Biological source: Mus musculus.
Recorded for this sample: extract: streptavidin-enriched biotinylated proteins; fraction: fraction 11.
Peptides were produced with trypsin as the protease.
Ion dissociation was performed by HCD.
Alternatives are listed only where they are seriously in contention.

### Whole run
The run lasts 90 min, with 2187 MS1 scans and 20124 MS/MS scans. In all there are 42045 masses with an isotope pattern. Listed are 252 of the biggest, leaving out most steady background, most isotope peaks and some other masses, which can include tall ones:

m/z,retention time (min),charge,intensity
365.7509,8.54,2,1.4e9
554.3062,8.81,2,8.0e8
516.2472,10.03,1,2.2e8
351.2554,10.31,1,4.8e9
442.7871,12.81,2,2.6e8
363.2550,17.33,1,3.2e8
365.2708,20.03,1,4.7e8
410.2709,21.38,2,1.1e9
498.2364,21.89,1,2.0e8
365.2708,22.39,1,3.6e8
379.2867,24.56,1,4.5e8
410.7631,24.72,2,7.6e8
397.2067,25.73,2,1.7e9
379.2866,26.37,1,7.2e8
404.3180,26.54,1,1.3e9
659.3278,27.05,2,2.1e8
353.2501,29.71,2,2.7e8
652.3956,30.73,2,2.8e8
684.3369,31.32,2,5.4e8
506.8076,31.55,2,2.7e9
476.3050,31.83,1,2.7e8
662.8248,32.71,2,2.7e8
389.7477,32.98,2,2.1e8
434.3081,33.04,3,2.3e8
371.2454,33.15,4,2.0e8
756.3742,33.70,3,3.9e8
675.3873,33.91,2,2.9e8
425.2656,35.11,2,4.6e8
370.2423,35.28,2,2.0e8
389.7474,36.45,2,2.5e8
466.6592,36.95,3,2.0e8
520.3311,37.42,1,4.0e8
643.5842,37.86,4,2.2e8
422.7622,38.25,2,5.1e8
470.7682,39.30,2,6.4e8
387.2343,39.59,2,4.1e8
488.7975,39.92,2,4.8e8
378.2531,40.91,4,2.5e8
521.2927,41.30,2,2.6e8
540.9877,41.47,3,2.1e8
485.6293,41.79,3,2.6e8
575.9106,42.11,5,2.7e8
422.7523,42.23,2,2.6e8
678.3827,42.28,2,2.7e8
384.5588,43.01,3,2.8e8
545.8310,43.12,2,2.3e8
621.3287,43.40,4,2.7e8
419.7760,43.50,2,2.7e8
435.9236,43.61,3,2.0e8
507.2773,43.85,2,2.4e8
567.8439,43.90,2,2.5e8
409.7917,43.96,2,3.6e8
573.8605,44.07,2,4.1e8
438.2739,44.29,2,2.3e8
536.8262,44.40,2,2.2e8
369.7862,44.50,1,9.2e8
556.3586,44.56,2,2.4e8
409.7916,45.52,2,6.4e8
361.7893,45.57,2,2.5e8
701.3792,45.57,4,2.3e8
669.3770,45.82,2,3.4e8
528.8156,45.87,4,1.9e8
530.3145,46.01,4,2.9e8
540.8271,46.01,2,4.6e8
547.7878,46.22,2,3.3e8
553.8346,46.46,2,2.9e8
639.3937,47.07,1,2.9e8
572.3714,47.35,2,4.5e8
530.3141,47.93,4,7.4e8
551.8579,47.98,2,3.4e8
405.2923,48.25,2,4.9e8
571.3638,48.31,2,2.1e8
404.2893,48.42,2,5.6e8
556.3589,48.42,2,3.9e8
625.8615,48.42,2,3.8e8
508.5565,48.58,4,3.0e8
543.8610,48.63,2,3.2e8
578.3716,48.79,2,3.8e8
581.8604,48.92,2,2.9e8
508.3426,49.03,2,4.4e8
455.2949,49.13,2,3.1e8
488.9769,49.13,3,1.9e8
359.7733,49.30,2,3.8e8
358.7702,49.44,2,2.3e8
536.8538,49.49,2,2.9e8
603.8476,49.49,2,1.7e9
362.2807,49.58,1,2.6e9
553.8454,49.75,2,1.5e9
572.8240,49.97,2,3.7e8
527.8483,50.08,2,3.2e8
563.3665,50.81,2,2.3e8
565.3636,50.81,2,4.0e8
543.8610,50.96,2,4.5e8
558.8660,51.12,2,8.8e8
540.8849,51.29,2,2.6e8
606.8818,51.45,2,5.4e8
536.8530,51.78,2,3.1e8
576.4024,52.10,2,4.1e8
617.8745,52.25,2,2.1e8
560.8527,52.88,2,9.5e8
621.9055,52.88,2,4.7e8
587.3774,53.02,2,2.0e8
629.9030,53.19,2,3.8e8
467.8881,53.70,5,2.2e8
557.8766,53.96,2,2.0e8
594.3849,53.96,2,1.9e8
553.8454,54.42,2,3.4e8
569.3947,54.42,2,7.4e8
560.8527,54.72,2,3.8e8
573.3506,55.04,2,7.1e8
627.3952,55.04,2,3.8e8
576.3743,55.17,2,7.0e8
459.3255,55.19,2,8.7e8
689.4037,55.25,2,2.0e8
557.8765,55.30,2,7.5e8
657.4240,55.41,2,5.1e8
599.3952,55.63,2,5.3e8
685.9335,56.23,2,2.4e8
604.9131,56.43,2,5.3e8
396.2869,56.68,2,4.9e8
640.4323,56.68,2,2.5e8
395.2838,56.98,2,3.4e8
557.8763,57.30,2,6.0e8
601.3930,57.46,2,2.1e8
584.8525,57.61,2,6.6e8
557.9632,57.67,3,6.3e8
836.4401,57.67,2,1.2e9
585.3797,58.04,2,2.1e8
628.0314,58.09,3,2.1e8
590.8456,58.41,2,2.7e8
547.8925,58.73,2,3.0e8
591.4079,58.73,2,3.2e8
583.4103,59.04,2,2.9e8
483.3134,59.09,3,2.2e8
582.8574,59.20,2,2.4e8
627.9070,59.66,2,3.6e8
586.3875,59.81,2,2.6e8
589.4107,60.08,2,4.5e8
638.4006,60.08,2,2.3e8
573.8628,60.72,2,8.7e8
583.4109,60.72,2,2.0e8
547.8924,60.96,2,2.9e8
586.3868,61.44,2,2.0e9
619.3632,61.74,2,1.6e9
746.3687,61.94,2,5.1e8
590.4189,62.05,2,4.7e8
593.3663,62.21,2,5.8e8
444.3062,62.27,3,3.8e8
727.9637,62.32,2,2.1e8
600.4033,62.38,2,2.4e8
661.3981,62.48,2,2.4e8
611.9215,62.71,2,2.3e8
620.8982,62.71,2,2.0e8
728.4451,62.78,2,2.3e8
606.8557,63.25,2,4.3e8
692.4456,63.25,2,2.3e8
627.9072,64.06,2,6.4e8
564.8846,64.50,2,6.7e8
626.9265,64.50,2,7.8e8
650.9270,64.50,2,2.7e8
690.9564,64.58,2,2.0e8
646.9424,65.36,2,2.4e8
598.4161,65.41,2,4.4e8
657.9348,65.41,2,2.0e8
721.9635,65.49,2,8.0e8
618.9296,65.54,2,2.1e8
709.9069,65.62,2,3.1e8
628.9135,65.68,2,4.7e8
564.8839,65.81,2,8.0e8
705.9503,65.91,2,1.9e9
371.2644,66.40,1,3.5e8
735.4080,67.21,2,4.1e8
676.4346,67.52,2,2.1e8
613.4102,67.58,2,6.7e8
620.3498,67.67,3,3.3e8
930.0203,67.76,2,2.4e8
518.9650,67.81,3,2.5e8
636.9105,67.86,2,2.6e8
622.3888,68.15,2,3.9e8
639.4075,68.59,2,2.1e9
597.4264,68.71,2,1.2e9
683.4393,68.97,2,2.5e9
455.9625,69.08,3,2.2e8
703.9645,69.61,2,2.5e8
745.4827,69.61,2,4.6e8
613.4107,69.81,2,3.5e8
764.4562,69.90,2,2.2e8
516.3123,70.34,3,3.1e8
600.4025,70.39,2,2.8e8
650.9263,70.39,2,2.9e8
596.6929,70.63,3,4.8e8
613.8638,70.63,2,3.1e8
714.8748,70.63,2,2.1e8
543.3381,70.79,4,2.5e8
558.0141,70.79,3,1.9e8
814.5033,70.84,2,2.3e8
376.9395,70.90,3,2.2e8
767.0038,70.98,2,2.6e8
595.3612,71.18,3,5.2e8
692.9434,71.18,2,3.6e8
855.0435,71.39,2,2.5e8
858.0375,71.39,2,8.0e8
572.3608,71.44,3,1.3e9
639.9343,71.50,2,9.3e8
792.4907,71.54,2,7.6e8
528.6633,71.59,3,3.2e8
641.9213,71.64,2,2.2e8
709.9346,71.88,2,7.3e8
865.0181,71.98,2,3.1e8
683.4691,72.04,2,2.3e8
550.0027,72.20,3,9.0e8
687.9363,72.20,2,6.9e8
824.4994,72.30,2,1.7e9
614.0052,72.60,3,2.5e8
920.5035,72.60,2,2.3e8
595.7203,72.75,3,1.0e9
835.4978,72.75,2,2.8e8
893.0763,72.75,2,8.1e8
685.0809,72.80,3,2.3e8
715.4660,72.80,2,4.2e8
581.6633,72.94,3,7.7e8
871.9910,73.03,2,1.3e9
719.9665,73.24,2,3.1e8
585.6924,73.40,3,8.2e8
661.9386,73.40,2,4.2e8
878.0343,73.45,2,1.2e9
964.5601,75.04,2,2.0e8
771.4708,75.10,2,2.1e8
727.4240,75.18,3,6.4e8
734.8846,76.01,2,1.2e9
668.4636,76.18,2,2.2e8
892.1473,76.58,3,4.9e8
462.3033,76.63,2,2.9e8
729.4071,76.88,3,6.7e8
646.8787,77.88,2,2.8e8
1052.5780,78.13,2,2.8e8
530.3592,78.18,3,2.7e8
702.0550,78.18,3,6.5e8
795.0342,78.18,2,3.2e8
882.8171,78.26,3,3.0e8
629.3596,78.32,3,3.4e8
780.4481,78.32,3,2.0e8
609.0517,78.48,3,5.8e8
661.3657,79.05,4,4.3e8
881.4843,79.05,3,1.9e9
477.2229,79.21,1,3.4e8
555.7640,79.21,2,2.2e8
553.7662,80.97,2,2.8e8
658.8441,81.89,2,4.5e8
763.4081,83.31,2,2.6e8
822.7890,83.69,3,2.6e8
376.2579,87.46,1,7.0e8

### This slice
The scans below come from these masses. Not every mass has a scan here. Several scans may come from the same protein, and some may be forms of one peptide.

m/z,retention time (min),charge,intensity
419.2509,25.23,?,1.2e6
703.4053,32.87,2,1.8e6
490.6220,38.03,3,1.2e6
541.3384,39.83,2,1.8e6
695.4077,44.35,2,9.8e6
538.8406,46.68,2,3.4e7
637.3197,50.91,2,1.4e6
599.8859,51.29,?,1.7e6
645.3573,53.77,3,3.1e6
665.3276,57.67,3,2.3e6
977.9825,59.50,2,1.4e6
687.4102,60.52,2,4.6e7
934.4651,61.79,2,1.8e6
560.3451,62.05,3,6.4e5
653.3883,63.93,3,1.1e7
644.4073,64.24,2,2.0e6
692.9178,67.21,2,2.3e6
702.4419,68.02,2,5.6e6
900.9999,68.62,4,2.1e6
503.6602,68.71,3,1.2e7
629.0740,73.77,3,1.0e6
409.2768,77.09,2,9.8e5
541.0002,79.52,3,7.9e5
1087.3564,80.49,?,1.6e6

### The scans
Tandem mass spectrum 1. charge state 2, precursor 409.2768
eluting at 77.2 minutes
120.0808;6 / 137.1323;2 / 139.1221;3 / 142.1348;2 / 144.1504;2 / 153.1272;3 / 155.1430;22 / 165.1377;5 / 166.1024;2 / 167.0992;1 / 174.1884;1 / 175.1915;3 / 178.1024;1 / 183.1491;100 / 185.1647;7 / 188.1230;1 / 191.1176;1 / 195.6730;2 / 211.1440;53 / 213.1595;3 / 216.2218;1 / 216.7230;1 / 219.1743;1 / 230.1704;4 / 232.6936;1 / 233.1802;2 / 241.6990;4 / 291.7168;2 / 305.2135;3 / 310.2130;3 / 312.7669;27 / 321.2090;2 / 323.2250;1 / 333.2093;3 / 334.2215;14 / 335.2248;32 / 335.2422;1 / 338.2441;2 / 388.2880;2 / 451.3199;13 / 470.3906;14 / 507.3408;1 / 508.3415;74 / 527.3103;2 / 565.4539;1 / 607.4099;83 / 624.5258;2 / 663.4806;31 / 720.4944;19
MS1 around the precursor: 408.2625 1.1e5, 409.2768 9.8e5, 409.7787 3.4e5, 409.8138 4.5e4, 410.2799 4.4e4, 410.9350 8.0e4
Ions assigned: nothing assigned
Best match: no confident match

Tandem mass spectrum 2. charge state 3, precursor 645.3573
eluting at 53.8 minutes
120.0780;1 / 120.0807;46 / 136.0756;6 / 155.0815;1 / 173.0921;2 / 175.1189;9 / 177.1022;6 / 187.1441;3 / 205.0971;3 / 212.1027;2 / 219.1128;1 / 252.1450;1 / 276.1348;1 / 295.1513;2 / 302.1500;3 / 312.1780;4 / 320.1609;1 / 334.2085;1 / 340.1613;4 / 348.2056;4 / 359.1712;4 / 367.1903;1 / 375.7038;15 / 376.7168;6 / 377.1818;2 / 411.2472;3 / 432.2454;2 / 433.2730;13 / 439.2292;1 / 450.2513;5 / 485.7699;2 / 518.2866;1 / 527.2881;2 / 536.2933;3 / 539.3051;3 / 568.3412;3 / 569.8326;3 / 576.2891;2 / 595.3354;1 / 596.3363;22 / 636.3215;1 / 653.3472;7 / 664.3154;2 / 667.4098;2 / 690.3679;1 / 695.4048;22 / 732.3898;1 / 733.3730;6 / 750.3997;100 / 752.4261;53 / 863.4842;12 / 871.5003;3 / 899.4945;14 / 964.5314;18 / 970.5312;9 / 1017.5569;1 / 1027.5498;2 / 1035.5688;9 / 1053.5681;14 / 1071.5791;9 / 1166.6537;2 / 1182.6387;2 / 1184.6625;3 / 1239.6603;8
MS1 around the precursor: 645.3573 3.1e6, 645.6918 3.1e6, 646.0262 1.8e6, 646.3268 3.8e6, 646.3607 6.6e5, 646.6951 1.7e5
Ions assigned: 120.08: F immonium; 136.08: Y immonium; 155.08: int AT-H2O; 173.09: int AT; 175.12: y1; 177.10: int GF-CO; 205.10: int GF; 212.10: int PN; 219.11: int FA; 276.13: int GFA; 295.15: y2-NH3; 312.18: y2; 320.16: int YVG; 340.16: int PNQ; 367.19: y6-NH3++; 375.70: y6++; 377.18: int GFAT; 411.25: y3; 432.25: y7++; 433.27: b1; 439.23: int PNQV; 518.29: y9++; 539.31: y4; 568.34: a2; 576.29: int PNQVH; 596.34: b2; 636.32: y5-NH3; 653.35: y5; 667.41: a3; 695.40: b3; 733.37: y6-NH3; 750.40: y6; 752.43: b4; 863.48: y7; 871.50: a5; 899.49: b5; 964.53: y8; 970.53: b6; 1017.56: y9-H2O; 1035.57: y9; 1053.57: b7-H2O; 1071.58: b7; 1166.65: b8-H2O; 1182.64: y10; 1184.66: b8; 1239.66: y11
Best match: [TMTpro]-QYVGFATLPNQVHR [0.99]
Source protein: Septin-5 (Septin5, Q9Z2Q6)

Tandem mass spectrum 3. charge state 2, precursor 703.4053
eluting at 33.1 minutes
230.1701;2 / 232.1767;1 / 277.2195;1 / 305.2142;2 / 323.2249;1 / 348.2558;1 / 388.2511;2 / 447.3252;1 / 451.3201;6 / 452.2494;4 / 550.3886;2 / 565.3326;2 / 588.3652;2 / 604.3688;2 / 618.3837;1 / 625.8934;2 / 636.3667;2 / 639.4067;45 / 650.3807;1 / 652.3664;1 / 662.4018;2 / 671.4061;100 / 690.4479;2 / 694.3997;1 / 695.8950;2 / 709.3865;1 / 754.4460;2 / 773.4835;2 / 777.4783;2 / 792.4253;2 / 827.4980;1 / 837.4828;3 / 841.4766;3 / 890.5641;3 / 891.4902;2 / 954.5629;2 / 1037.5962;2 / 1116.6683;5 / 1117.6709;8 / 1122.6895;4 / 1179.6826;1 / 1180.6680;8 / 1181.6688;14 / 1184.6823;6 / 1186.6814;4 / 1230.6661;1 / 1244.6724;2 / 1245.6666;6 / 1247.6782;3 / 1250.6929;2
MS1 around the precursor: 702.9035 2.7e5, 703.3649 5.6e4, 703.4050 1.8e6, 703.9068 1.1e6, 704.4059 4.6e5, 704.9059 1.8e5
Ions assigned: 305.21: tag ion; 451.32: y1; 452.25: b1; 550.39: y2; 565.33: b2; 588.37: b3-CH4SO; 652.37: b3; 671.41: parent-CH4SO++; 690.45: y4-CH4SO; 694.40: parent-H2O++; 709.39: b4; 754.45: y4; 777.48: y5-CH4SO; 792.43: b5-CH4SO; 841.48: y5; 890.56: y6-CH4SO; 891.49: b6-CH4SO; 954.56: y6
Best match: [TMTpro]-M[Oxidation]LSGM[Oxidation]VK[TMTpro] [0.90]
Source protein: Lysine--tRNA ligase (Kars1, Q99MN1)

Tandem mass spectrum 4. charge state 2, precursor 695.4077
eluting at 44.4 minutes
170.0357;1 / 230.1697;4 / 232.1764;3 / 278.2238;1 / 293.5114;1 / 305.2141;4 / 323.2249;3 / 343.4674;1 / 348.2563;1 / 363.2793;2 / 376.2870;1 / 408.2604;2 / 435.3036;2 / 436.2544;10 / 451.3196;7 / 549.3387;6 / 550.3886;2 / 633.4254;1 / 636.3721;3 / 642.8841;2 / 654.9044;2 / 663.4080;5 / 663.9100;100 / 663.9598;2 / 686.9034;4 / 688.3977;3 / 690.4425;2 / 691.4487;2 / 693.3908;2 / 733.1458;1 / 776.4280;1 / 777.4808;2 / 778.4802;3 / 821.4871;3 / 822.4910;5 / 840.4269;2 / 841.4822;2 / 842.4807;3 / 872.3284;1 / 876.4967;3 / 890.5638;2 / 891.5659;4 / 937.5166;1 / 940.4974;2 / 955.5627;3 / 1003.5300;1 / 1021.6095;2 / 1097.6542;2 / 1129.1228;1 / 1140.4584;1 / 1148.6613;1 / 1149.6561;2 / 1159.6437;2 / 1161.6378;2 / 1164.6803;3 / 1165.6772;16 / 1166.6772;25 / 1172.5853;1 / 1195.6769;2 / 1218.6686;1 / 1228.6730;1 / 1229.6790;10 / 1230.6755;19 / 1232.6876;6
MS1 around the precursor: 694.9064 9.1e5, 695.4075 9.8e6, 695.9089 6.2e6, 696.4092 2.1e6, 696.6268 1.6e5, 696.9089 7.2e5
Relative to scan 3, this peptide measures about 16.00 Da lighter. Recurring here: scan 3's y1, y2 and y5. Moved by the same mass: that scan's b1 to 436.25, b2 to 549.34, b3 to 636.37, b4 to 693.39.
Ions assigned: 305.21: tag ion; 408.26: a1; 436.25: b1; 451.32: y1; 549.34: b2; 550.39: y2; 633.43: y3-CH4SO; 636.37: b3; 663.41: parent-CH4SO++; 690.44: y4-CH4SO; 693.39: b4; 776.43: b5-CH4SO; 777.48: y5-CH4SO; 840.43: b5; 841.48: y5; 890.56: y6-CH4SO
Best match: [TMTpro]-MLSGM[Oxidation]VK[TMTpro] [0.85]; something else [0.15]
Source protein: Lysine--tRNA ligase (Kars1, Q99MN1)

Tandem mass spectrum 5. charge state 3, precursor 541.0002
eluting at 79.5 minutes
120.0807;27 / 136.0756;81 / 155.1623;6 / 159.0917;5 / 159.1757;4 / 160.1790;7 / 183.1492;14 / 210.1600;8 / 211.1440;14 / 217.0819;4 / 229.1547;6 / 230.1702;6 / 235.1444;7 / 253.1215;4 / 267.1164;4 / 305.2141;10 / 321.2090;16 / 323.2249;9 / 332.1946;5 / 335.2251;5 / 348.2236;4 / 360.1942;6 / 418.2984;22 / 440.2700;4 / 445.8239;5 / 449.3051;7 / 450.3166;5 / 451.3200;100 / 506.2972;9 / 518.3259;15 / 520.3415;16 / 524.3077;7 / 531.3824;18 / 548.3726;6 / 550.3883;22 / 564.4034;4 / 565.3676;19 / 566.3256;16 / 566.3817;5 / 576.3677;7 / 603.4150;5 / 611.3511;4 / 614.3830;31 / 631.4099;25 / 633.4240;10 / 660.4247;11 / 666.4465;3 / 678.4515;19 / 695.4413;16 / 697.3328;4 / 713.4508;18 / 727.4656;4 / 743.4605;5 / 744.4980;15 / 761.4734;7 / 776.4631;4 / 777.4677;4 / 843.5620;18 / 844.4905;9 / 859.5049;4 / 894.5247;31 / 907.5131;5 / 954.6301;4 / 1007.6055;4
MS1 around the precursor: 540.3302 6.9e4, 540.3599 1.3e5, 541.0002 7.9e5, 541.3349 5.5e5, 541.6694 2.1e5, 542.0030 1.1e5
Ions assigned: 120.08: F immonium; 136.08: Y immonium; 217.08: int TD; 305.21: tag ion; 418.30: b1; 451.32: y1; 565.37: b2; 614.38: y2; 678.45: b3; 727.47: y3; 894.52: b5; 1007.61: b6
Best match: [TMTpro]-LFLTDLYK[TMTpro] [0.99]
Source protein: Septin-5 (Septin5, Q9Z2Q6)

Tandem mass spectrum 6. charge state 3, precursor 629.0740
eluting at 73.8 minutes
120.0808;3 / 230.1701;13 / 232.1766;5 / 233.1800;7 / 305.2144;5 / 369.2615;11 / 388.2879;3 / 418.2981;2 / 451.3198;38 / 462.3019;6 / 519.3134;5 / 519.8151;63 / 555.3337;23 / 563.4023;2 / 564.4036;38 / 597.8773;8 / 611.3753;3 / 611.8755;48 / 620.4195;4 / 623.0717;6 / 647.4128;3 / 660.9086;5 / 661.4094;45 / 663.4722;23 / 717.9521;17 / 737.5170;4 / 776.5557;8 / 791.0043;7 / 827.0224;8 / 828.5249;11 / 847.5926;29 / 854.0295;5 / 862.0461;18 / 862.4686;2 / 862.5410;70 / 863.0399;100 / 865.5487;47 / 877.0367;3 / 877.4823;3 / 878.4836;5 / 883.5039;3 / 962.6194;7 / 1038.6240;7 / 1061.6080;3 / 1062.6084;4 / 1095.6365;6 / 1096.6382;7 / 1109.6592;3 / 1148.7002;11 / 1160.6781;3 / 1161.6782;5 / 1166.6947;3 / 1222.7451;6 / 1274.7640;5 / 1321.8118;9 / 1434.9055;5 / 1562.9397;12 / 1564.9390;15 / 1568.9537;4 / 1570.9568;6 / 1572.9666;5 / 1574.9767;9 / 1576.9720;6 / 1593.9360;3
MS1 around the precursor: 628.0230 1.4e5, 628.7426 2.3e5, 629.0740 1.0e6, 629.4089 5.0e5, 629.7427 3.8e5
Ions assigned: 305.21: tag ion; 369.26: b1++; 451.32: y1; 462.30: b2++; 519.82: b3++; 555.33: b4++; 564.40: y2; 611.88: b5++; 623.07: parent-H2O+++; 661.41: b6++; 663.47: y3; 717.95: b7++; 737.52: b1; 776.56: y4; 847.59: y5; 962.62: y6; 1038.62: b3; 1109.66: b4; 1148.70: y7; 1222.75: b5; 1321.81: b6; 1434.91: b7
Best match: [TMTpro]-K[TMTpro]WDALVIK[TMTpro] [0.99]
Source protein: StAR-related lipid transfer protein 7, mitochondrial (Stard7, Q8R1R3)

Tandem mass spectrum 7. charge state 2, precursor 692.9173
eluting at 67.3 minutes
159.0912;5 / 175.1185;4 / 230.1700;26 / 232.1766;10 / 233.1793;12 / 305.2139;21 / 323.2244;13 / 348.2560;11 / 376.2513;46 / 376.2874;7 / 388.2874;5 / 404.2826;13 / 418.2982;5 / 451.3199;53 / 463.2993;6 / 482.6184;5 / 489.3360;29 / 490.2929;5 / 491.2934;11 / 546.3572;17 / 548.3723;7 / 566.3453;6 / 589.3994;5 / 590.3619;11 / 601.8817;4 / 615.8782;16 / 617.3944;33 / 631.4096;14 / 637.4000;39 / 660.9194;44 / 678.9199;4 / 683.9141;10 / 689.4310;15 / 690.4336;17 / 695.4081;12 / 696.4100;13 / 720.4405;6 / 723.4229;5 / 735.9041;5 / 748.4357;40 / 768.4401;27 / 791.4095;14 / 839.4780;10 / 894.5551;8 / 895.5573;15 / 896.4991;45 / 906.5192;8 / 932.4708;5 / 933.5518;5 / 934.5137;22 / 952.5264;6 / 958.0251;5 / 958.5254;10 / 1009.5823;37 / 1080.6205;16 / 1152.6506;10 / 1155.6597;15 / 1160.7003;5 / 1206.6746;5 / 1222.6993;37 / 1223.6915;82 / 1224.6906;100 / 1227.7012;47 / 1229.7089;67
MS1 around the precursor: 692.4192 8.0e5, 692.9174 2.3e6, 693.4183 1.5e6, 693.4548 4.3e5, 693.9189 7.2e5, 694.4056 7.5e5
Ions assigned: 159.09: W immonium; 305.21: tag ion; 348.26: a1; 376.25: b1; 451.32: y1; 489.34: b2; 546.36: b3; 589.40: a4; 617.39: b4; 637.40: y2; 683.91: parent-H2O++; 720.44: a5; 748.44: b5; 768.44: y3; 839.48: y4; 896.50: y5; 906.52: a6; 934.51: b6; 1009.58: y6
Best match: [TMTpro]-ALGAMWK[TMTpro] [0.99]
Source protein: E3 ubiquitin-protein ligase TRIM9 (Trim9, Q8C7M3)

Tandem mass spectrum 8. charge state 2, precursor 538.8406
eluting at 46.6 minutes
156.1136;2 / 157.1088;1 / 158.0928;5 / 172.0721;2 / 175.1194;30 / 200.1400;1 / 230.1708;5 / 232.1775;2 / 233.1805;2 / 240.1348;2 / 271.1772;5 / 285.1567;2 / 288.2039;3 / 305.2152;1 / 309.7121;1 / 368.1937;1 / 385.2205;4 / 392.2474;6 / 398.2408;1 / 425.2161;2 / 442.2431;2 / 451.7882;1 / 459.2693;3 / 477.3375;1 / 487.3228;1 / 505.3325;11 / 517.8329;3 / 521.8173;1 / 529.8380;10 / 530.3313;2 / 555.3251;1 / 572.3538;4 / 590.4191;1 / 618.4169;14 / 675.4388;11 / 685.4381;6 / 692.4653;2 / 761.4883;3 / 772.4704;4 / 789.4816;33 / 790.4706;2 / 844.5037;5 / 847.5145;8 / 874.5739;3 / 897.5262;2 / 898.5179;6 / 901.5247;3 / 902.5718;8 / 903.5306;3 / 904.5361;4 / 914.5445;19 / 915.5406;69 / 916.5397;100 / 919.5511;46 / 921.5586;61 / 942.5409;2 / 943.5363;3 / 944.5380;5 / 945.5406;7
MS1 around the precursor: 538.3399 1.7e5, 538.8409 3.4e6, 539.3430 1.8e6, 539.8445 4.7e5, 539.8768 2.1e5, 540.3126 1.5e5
Ions assigned: 157.11: y1-H2O; 158.09: y1-NH3; 175.12: y1; 271.18: y2-NH3; 285.16: int LGN; 288.20: y2; 305.22: tag ion; 385.22: y3-NH3; 392.25: b1; 398.24: int LLGN; 442.24: y4-NH3; 459.27: y4; 477.34: a2; 487.32: b2-H2O; 505.33: b2; 529.84: parent-H2O++; 530.33: parent-NH3++; 555.33: y5-NH3; 572.35: y5; 590.42: a3; 618.42: b3; 675.44: b4; 685.44: y6; 761.49: a5; 789.48: b5; 874.57: a6; 902.57: b6
Best match: [TMTpro]-SLLGNIR [0.99]
Source protein: ATP synthase F(1) complex subunit alpha, mitochondrial (Atp5f1a, Q03265)

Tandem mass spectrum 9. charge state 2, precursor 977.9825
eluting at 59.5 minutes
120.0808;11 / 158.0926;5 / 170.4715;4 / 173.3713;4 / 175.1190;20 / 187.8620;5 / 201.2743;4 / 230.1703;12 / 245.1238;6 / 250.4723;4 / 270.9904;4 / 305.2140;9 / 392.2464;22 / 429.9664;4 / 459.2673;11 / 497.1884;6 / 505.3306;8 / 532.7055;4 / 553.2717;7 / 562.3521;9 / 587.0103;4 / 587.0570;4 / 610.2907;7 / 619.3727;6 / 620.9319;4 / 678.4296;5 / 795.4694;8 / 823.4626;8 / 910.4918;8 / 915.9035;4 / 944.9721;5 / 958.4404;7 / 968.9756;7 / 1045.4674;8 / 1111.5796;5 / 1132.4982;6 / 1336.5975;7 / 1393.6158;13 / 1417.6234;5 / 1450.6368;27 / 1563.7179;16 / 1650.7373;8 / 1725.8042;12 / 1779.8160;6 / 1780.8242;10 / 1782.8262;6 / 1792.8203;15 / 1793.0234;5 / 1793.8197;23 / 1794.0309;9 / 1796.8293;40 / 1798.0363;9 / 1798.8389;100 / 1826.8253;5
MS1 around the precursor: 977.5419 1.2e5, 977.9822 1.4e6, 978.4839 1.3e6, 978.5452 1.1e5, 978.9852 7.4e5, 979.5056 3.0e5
Ions assigned: 120.08: F immonium; 158.09: y1-NH3; 175.12: y1; 245.12: y2-NH3; 305.21: tag ion; 392.25: b1; 505.33: b2; 553.27: y5; 562.35: b3; 610.29: y6; 619.37: b4; 795.47: a6; 823.46: b6; 910.49: b7; 958.44: y10; 968.98: parent-H2O++; 1045.47: y11; 1111.58: b10; 1132.50: y12; 1336.60: y14; 1393.62: y15; 1450.64: y16; 1563.72: y17; 1780.82: b17
Best match: [TMTpro]-SLGGGFSSGGFSGGSFSR [0.99]
Source protein: Keratin, type I cytoskeletal 10 (KRT10, P13645, Homo sapiens) (or a close relative), a common contaminant

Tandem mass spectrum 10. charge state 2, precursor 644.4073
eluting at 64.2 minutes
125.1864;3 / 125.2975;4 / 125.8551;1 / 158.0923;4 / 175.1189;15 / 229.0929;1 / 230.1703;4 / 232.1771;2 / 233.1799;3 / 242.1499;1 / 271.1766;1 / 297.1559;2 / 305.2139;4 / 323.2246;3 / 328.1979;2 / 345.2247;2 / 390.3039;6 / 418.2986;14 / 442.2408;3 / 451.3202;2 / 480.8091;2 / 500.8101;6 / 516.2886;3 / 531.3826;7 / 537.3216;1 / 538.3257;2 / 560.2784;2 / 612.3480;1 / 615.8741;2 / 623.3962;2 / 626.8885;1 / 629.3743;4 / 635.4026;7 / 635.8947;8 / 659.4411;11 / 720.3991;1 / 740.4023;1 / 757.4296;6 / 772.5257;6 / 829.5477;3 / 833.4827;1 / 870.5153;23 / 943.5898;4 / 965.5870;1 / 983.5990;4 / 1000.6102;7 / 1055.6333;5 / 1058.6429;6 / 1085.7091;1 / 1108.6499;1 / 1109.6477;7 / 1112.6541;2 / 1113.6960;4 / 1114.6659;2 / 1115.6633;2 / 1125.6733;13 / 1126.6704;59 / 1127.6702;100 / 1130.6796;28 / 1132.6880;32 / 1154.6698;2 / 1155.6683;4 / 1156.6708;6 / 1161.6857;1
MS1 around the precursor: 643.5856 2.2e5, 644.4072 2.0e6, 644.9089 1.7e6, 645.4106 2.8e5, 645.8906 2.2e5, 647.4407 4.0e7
Ions assigned: 158.09: y1-NH3; 175.12: y1; 229.09: int GNG; 271.18: y2-NH3; 305.21: tag ion; 328.20: y3-NH3; 345.22: y3; 390.30: a1; 418.30: b1; 442.24: y4-NH3; 516.29: y5; 531.38: b2; 612.35: y6-NH3; 629.37: y6; 635.40: parent-H2O++; 635.89: parent-NH3++; 659.44: b3; 740.40: y7-NH3; 757.43: y7; 772.53: b4; 829.55: b5; 870.52: y8; 943.59: b6; 1000.61: b7; 1113.70: b8
Best match: [TMTpro]-ILQLGNGIR [0.99]
Source protein: Guanylate cyclase soluble subunit alpha-1 (Gucy1a1, Q9ERL9)

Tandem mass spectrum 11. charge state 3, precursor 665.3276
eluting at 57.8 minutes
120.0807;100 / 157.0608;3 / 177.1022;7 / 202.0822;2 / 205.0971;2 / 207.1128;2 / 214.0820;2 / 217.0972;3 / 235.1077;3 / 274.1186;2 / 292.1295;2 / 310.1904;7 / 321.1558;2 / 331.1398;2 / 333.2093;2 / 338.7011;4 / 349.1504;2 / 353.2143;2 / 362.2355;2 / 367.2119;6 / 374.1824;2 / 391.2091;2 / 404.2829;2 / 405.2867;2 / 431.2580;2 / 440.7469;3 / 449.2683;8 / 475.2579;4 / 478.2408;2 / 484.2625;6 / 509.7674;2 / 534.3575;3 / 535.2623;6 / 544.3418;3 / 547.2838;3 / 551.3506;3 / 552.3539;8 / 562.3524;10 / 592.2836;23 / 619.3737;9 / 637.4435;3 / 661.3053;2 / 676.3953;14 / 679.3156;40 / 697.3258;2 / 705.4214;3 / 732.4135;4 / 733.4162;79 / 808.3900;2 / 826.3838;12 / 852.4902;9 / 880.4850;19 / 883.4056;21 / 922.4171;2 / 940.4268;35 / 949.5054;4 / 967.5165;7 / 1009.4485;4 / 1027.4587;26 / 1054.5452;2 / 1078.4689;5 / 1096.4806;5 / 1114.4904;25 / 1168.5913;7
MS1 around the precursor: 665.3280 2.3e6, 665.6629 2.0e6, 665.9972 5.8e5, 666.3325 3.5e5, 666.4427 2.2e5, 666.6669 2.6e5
Ions assigned: 120.08: F immonium; 177.10: int GF-CO; 202.08: int SGG; 205.10: int GF; 207.11: int FS-CO; 217.10: int FS[Dehydrated]; 235.11: int FS; 274.12: int GFS-H2O; 292.13: int GFS; 349.15: int GGFS; 362.24: b1; 374.18: y3-NH3; 391.21: y3; 431.26: b2-H2O; 449.27: b2; 478.24: y4; 534.36: a3; 535.26: y5; 544.34: b3-H2O; 562.35: b3; 592.28: y6; 619.37: b4; 661.31: y7-H2O; 676.40: b5; 679.32: y7; 705.42: a6; 733.42: b6; 826.38: y8; 852.49: a7; 880.49: b7; 883.41: y9; 922.42: y10-H2O; 940.43: y10; 949.51: b8-H2O; 967.52: b8; 1009.45: y11-H2O; 1027.46: y11; 1054.55: b9; 1096.48: y12-H2O; 1114.49: y12; 1168.59: b11
Best match: [TMTpro]-GSLGGGFSSGGFSGGSFS[Dehydrated]R [0.85]; something else [0.15]
Source protein: Keratin, type I cytoskeletal 10 (KRT10, P13645, Homo sapiens) (or a close relative), a common contaminant

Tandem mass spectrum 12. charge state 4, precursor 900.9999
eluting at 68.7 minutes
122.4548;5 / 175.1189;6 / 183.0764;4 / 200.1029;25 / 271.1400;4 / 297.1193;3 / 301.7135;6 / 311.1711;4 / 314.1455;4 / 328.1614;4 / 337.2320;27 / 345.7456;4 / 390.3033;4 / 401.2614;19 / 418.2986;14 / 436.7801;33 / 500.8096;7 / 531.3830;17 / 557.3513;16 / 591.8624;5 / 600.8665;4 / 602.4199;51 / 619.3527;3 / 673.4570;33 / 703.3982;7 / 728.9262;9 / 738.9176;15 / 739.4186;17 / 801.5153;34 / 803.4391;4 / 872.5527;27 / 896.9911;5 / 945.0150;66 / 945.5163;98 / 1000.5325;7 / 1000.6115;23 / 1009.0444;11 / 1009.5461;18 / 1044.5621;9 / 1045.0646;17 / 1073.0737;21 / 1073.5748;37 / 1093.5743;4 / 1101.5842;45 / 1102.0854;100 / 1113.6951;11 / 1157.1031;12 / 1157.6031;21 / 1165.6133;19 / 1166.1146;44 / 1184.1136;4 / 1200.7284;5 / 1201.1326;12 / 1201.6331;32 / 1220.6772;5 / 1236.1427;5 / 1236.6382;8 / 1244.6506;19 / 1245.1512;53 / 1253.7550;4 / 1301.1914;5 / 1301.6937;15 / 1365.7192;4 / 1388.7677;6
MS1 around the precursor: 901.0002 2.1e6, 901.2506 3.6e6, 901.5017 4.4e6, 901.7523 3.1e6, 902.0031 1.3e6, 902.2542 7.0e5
Ions assigned: 175.12: y1; 200.10: int AQ; 271.14: int AAQ; 314.15: int AQGG; 328.16: int QAQ; 390.30: a1; 418.30: b1; 531.38: b2; 602.42: b3; 619.35: y11++; 673.46: b4; 703.40: y13++; 738.92: y14++; 739.42: y14++ isotope; 801.52: b5; 803.44: y15++; 872.55: b6; 945.02: y18++; 945.52: y18++ isotope; 1000.53: y30+++; 1000.61: b7; 1009.04: y19++; 1009.55: y19++ isotope; 1044.56: y20++; 1045.06: y20++ isotope; 1073.07: y21++; 1073.57: y21++ isotope; 1101.58: y22++; 1102.09: y22++ isotope; 1113.70: b8; 1157.10: y23-NH3++; 1157.60: y23-NH3++ isotope; 1165.61: y23++; 1166.11: y23++ isotope; 1200.73: b9; 1201.13: y24++; 1201.63: y24++ isotope; 1220.68: y11-NH3; 1236.14: y25-NH3++; 1236.64: y25-NH3++ isotope; 1244.65: y25++; 1245.15: y25++ isotope; 1253.76: b10-H2O; 1301.19: y26++; 1388.77: y13-NH3
Best match: [TMTpro]-ILAAQAQLSAQGGAQPSVEAPAPPRPTATQLTR [0.99]
Source protein: Mitochondrial glutamate carrier 1 (Slc25a22, Q9D6M3)

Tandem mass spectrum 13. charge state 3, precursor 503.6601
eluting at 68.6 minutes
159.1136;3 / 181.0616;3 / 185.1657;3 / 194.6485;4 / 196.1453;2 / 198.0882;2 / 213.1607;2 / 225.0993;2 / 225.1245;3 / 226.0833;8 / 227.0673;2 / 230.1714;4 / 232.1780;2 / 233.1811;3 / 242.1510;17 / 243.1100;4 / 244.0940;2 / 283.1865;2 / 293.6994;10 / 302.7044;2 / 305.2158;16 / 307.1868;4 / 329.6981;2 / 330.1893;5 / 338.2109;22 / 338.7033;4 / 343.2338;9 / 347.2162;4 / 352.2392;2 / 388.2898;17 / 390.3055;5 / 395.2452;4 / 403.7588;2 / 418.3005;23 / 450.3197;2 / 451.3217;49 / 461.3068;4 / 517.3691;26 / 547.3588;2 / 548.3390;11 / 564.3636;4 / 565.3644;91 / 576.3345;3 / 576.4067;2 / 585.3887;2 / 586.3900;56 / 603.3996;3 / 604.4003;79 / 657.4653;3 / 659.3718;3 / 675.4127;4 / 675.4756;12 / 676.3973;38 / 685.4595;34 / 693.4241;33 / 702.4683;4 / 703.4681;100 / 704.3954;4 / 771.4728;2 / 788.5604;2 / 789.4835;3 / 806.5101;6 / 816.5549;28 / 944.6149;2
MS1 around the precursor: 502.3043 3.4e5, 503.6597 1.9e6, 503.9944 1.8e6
Ions assigned: 185.17: int VL-CO; 213.16: int VL; 242.15: int LQ; 243.11: int QN; 283.19: y2++; 305.22: tag ion; 338.70: y3-NH3++; 347.22: y3++; 390.31: a1; 395.25: y4-NH3++; 403.76: y4++; 418.30: b1; 451.32: y1; 517.37: b2; 547.36: y2-H2O; 548.34: y2-NH3; 565.36: y2; 576.41: a3; 586.39: b3-H2O; 604.40: b3; 675.41: y3-H2O; 675.48: a4; 676.40: y3-NH3; 685.46: b4-H2O; 693.42: y3; 703.47: b4; 788.56: a5; 789.48: y4-NH3; 806.51: y4; 816.55: b5; 944.61: b6
Best match: [TMTpro]-LVSVLQNK[TMTpro] [0.99]
Source protein: Alanine--tRNA ligase, cytoplasmic (Aars1, Q8BGQ7)

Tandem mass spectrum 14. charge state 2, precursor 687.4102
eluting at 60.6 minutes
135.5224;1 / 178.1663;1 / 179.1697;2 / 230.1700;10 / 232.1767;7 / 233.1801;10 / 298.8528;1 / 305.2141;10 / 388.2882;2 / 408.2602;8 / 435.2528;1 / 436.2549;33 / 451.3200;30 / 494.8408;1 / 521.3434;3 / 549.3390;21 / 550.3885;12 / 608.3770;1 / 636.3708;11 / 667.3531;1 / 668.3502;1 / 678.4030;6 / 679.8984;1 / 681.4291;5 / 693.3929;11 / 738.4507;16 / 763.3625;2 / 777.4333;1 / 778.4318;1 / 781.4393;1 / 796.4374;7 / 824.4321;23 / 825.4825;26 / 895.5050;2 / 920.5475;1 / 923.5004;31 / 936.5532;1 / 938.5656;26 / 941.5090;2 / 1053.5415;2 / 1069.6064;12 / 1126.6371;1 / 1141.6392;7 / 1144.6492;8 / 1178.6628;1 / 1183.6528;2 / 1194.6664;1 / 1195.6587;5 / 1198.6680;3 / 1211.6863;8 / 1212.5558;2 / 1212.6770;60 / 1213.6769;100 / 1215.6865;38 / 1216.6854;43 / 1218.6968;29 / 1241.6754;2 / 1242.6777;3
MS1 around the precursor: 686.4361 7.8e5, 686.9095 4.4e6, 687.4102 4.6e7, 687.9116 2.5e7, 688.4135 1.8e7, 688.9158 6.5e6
Compared with scan 4, the neutral mass is about 15.99 Da lighter. Recurring here: that scan's b1, b2, b3, b4, y1 and y2. Shifted by that mass: that scan's b5 to 824.43, y5 to 825.48.
Ions assigned: 305.21: tag ion; 408.26: a1; 436.25: b1; 451.32: y1; 521.34: a2; 549.34: b2; 550.39: y2; 608.38: a3; 636.37: b3; 678.40: parent-H2O++; 681.43: y3; 693.39: b4; 738.45: y4; 796.44: a5; 824.43: b5; 825.48: y5; 895.51: a6; 920.55: y6-H2O; 923.50: b6; 938.57: y6
Best match: [TMTpro]-MLSGMVK[TMTpro] [0.99]
Source protein: Lysine--tRNA ligase (Kars1, Q99MN1)

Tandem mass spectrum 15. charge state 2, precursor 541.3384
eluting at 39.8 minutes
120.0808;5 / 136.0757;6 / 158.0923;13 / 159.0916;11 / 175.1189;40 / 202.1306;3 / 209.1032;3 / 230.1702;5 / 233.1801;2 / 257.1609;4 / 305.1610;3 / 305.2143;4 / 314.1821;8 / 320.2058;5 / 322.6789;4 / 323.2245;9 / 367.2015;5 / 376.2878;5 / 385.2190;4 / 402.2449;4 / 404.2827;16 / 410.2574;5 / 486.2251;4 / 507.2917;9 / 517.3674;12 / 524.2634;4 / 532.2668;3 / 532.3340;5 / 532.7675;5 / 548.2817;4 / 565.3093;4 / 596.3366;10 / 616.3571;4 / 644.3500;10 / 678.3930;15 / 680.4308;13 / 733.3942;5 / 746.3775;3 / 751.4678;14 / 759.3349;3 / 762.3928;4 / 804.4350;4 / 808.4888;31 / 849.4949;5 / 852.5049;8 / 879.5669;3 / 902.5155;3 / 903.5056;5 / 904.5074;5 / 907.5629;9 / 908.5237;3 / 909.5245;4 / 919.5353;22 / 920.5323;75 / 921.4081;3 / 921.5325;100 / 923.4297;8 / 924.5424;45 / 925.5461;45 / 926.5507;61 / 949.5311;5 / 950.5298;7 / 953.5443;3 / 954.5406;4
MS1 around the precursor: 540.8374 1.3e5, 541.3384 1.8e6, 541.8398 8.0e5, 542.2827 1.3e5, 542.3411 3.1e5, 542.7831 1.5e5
Ions assigned: 136.08: Y immonium; 158.09: y1-NH3; 175.12: y1; 257.16: y2-NH3; 305.21: tag ion; 314.18: y3-NH3; 376.29: a1; 385.22: y4-NH3; 402.24: y4; 404.28: b1; 517.37: b2; 532.33: parent-H2O++; 548.28: y5-NH3; 565.31: y5; 678.39: y6; 680.43: b3; 751.47: b4; 808.49: b5; 879.57: a6; 907.56: b6
Best match: [TMTpro]-VIYAGVR [0.99]
Source protein: ATP synthase F(1) complex subunit alpha, mitochondrial (Atp5f1a, Q03265)

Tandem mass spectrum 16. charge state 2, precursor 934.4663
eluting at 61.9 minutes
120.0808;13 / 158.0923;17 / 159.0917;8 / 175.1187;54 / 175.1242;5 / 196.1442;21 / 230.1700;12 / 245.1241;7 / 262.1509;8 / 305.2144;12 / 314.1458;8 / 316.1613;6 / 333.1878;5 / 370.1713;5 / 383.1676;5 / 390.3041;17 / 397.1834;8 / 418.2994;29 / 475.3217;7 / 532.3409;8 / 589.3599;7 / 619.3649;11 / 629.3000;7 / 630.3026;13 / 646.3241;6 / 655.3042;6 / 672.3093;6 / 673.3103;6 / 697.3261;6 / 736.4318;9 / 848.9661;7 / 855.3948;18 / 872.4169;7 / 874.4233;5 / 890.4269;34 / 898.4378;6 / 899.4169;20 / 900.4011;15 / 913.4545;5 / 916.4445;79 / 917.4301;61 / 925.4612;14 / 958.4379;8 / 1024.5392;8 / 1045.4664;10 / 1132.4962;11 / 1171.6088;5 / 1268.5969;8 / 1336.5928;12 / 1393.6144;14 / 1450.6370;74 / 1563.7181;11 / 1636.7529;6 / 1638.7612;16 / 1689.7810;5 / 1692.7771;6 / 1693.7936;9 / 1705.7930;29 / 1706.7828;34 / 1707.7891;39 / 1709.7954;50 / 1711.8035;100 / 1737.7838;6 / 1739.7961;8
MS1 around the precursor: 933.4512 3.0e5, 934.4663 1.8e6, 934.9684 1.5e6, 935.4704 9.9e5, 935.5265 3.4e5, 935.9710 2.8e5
Compared with scan 9, the neutral mass is about 87.03 Da lighter. Shared peaks include that scan's y1, y10, y11, y12, y14, y15 and y16. Moved by the same mass: scan 9's b2 to 418.30 (b1 here), b3 to 475.32 (b2 here), b4 to 532.34 (b3 here), b6 to 736.43 (b5 here), b10 to 1024.54 (b9 here).
Ions assigned: 120.08: F immonium; 158.09: y1-NH3; 175.12: y1; 245.12: y2-NH3; 262.15: y2; 305.21: tag ion; 390.30: a1; 418.30: b1; 475.32: b2; 532.34: b3; 589.36: b4; 697.33: y7; 736.43: b5; 925.46: parent-H2O++; 958.44: y10; 1024.54: b9; 1045.47: y11; 1132.50: y12; 1171.61: b10; 1336.59: y14; 1393.61: y15; 1450.64: y16
Best match: [TMTpro]-LGGGFSSGGFSGGSFSR [0.99]
Source protein: Keratin, type I cytoskeletal 10 (KRT10, P13645, Homo sapiens) (or a close relative), a common contaminant

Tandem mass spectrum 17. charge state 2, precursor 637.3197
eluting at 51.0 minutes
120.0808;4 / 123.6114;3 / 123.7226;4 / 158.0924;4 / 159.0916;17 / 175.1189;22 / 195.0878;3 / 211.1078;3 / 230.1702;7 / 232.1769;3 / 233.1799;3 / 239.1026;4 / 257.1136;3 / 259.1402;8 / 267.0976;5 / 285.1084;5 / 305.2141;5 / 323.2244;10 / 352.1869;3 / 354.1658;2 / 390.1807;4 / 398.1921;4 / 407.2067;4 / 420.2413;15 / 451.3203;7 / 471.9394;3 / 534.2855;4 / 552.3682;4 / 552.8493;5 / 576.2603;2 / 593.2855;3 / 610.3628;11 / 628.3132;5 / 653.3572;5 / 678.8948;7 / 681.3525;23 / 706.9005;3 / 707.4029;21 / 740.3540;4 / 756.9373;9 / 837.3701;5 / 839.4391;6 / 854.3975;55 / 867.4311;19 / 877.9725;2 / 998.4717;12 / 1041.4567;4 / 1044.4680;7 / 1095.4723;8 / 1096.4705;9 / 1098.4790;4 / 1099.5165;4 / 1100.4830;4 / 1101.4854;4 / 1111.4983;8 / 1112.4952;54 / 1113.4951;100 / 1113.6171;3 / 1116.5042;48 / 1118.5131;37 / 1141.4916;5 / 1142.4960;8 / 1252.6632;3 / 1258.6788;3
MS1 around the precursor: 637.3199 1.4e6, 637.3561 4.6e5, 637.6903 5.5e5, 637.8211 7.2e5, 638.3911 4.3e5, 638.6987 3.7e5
Ions assigned: 120.08: F immonium; 158.09: y1-NH3; 159.09: W immonium; 175.12: y1; 259.14: y2-NH3; 305.21: tag ion; 390.18: y3-NH3; 407.21: y3; 420.24: b1; 534.29: b2; 576.26: y4-NH3; 593.29: y4; 628.31: parent-H2O++; 653.36: a3; 681.35: b3; 740.35: y5; 837.37: y6-NH3; 839.44: a4; 854.40: y6; 867.43: b4; 998.47: b5; 1099.52: b6
Best match: [TMTpro]-DNFWMTR [0.99]
Source protein: Actin-related protein 2 (Actr2, P61161)

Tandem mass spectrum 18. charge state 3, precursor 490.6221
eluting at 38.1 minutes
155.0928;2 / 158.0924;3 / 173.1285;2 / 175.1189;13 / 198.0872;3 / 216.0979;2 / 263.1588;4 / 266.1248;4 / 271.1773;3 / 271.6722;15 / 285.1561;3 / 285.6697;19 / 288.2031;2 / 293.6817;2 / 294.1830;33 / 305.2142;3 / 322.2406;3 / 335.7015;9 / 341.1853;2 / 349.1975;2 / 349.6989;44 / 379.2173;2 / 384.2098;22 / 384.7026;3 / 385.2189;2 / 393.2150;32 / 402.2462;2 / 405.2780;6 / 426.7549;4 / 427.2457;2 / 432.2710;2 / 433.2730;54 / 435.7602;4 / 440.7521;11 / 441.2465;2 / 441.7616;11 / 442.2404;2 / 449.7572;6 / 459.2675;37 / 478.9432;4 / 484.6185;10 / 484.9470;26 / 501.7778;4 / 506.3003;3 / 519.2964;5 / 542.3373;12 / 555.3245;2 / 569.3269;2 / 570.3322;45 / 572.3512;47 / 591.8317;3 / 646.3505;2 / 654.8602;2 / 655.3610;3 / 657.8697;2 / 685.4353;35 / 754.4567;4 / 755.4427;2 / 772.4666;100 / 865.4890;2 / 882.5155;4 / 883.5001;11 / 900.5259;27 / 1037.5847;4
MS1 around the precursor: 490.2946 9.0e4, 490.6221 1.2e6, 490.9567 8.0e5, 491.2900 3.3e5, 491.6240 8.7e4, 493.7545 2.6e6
Against scan 8, this peptide measures about 393.18 Da heavier. Shared peaks include that scan's y1, y2, y4, y5 and y6.
Ions assigned: 158.09: y1-NH3; 175.12: y1; 198.09: int QS-H2O; 216.10: int QS; 266.12: int HQ; 271.18: y2-NH3; 285.16: int LGN; 285.67: b2++; 288.20: y2; 305.21: tag ion; 341.19: b3-NH3++; 349.70: b3++; 384.21: b4-H2O++; 384.70: b4-NH3++; 385.22: y3-NH3; 393.22: b4++; 402.25: y3; 405.28: a1; 433.27: b1; 440.75: b5-H2O++; 441.25: b5-NH3++; 441.76: y8-H2O++; 442.24: y4-NH3; 449.76: b5++; 459.27: y4; 484.62: parent-H2O+++; 484.95: parent-NH3+++; 506.30: b6++; 519.30: y9++; 542.34: a2; 555.32: y5-NH3; 570.33: b2; 572.35: y5; 591.83: b8++; 685.44: y6; 754.46: y7-H2O; 755.44: y7-NH3; 772.47: y7; 882.52: y8-H2O; 883.50: y8-NH3; 900.53: y8; 1037.58: y9
Best match: [TMTpro]-QHQSLLGNIR [0.99]
Source protein: ATP synthase F(1) complex subunit alpha, mitochondrial (Atp5f1a, Q03265)

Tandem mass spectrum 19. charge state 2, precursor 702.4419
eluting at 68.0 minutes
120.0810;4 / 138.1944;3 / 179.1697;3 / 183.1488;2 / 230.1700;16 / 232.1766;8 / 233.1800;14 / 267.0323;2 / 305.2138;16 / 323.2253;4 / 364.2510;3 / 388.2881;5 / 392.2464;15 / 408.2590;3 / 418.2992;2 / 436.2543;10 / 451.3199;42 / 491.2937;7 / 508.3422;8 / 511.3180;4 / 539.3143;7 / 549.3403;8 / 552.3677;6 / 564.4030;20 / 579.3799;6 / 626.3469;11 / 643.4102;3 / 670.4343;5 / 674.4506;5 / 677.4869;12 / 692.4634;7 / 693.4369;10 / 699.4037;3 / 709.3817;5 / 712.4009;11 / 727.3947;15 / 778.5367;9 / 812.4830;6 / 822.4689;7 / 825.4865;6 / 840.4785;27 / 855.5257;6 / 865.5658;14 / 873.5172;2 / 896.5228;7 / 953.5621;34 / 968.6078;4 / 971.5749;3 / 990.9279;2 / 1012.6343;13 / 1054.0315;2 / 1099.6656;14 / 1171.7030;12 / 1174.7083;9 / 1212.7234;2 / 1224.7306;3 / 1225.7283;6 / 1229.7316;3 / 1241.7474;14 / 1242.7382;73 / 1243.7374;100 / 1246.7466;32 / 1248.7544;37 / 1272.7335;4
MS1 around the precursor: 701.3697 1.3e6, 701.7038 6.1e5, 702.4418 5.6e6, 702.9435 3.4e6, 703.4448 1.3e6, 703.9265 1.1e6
Ions assigned: 120.08: F immonium; 305.21: tag ion; 364.25: a1; 392.25: b1; 451.32: y1; 511.32: a2; 539.31: b2; 564.40: y2; 626.35: b3; 677.49: y3; 693.44: parent-H2O++; 699.40: a4; 709.38: b4-H2O; 727.39: b4; 778.54: y4; 812.48: a5; 822.47: b5-H2O; 840.48: b5; 865.57: y5; 953.56: b6; 1012.63: y6
Best match: [TMTpro]-SFSTLLK[TMTpro] [0.99]
Source protein: Guanylate cyclase soluble subunit alpha-1 (Gucy1a1, Q9ERL9)

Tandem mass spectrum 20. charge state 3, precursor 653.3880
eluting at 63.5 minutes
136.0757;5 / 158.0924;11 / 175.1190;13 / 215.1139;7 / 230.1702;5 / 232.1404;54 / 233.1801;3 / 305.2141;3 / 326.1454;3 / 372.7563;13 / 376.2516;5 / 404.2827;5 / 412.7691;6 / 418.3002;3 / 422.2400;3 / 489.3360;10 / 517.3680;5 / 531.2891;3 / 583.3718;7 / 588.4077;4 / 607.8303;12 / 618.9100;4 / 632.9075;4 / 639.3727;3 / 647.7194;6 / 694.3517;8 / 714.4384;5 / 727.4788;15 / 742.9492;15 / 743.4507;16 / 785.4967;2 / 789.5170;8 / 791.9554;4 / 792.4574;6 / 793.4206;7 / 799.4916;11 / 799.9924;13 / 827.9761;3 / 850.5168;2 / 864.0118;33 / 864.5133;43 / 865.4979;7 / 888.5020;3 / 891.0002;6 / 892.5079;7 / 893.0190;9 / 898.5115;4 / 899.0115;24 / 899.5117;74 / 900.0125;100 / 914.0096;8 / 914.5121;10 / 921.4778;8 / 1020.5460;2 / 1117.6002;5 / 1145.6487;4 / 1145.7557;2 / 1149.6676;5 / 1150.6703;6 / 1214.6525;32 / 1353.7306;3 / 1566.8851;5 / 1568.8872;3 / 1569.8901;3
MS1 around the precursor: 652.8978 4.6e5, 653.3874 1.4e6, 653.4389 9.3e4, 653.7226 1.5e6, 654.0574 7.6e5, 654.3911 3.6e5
Ions assigned: nothing assigned
Best match: none found

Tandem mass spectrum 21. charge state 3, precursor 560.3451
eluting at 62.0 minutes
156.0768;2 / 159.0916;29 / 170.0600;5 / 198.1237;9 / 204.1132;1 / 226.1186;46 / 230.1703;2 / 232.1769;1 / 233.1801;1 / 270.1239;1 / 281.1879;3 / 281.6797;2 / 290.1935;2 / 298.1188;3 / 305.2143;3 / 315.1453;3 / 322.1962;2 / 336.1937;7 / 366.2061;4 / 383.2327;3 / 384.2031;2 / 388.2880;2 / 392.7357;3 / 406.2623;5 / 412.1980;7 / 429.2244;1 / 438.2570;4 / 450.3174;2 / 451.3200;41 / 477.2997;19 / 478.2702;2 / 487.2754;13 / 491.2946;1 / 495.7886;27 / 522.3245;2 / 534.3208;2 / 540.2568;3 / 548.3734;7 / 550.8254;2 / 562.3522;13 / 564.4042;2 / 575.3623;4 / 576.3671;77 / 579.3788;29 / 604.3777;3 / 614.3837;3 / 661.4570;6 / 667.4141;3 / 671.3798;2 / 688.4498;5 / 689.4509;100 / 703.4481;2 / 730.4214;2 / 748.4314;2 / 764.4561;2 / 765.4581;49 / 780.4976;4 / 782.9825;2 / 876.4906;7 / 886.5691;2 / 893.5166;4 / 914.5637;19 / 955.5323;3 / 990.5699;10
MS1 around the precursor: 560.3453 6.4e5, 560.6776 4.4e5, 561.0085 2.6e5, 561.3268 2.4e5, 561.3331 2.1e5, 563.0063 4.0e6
Ions assigned: 159.09: W immonium; 198.12: int PQ-CO; 226.12: int PQ; 281.68: y2-NH3++; 290.19: y2++; 305.21: tag ion; 315.15: int QW; 383.23: y3++; 406.26: b1; 412.20: int PQW; 451.32: y1; 477.30: b2; 487.28: y5-NH3++; 495.79: y5++; 540.26: int PQWQ; 548.37: a3; 562.35: y2-NH3; 576.37: b3; 579.38: y2; 661.46: a4; 689.45: b4; 748.43: y3-NH3; 765.46: y3; 876.49: y4-NH3; 886.57: a6; 893.52: y4; 914.56: b6; 990.57: y5
Best match: [TMTpro]-TAVIPQWQK[TMTpro] [0.99]
Source protein: Alanine--tRNA ligase, cytoplasmic (Aars1, Q8BGQ7)

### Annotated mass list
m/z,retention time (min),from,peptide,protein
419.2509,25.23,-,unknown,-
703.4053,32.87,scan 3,[TMTpro]-M[Oxidation]LSGM[Oxidation]VK[TMTpro],Kars1
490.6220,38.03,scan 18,[TMTpro]-QHQSLLGNIR,Atp5f1a
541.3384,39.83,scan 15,[TMTpro]-VIYAGVR,Atp5f1a
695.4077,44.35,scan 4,[TMTpro]-MLSGM[Oxidation]VK[TMTpro],Kars1
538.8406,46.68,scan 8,[TMTpro]-SLLGNIR,Atp5f1a
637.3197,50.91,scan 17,[TMTpro]-DNFWMTR,Actr2
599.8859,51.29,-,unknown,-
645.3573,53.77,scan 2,[TMTpro]-QYVGFATLPNQVHR,Septin5
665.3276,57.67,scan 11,[TMTpro]-GSLGGGFSSGGFSGGSFS[Dehydrated]R,"KRT10 of Homo sapiens (or a close relative), a contaminant"
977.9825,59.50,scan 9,[TMTpro]-SLGGGFSSGGFSGGSFSR,"KRT10 of Homo sapiens (or a close relative), a contaminant"
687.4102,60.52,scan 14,[TMTpro]-MLSGMVK[TMTpro],Kars1
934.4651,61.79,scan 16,[TMTpro]-LGGGFSSGGFSGGSFSR,"KRT10 of Homo sapiens (or a close relative), a contaminant"
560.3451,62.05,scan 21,[TMTpro]-TAVIPQWQK[TMTpro],Aars1
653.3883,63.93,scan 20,unknown,-
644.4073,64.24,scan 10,[TMTpro]-ILQLGNGIR,Gucy1a1
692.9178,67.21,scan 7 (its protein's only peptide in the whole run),[TMTpro]-ALGAMWK[TMTpro],Trim9 (rests on one peptide)
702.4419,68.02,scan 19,[TMTpro]-SFSTLLK[TMTpro],Gucy1a1
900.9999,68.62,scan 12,[TMTpro]-ILAAQAQLSAQGGAQPSVEAPAPPRPTATQLTR,Slc25a22
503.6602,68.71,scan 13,[TMTpro]-LVSVLQNK[TMTpro],Aars1
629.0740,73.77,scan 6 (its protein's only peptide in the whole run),[TMTpro]-K[TMTpro]WDALVIK[TMTpro],Stard7 (rests on one peptide)
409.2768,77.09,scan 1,unknown,-
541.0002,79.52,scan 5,[TMTpro]-LFLTDLYK[TMTpro],Septin5
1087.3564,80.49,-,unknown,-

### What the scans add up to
- Scans 2 and 5: 2 peptides of Septin-5 (Septin5, Q9Z2Q6). These scans cover residues 23-36 and 64-71 of its 369 residues.
- Scans 8, 15 and 18: 3 peptides of ATP synthase F(1) complex subunit alpha, mitochondrial (Atp5f1a, Q03265). These scans cover residues 487-493 and 518-527 of its 553 residues.
- Scans 9, 11 and 16: 3 peptides of Keratin, type I cytoskeletal 10 (KRT10, P13645, Homo sapiens), a common contaminant. These scans cover residues 41-59 of its 584 residues.
- Scans 10 and 19: 2 peptides of Guanylate cyclase soluble subunit alpha-1 (Gucy1a1, Q9ERL9). These scans cover residues 165-171 and 298-306 of its 691 residues.
- Scans 13 and 21: 2 peptides of Alanine--tRNA ligase, cytoplasmic (Aars1, Q8BGQ7). These scans cover residues 247-254 and 804-812 of its 968 residues.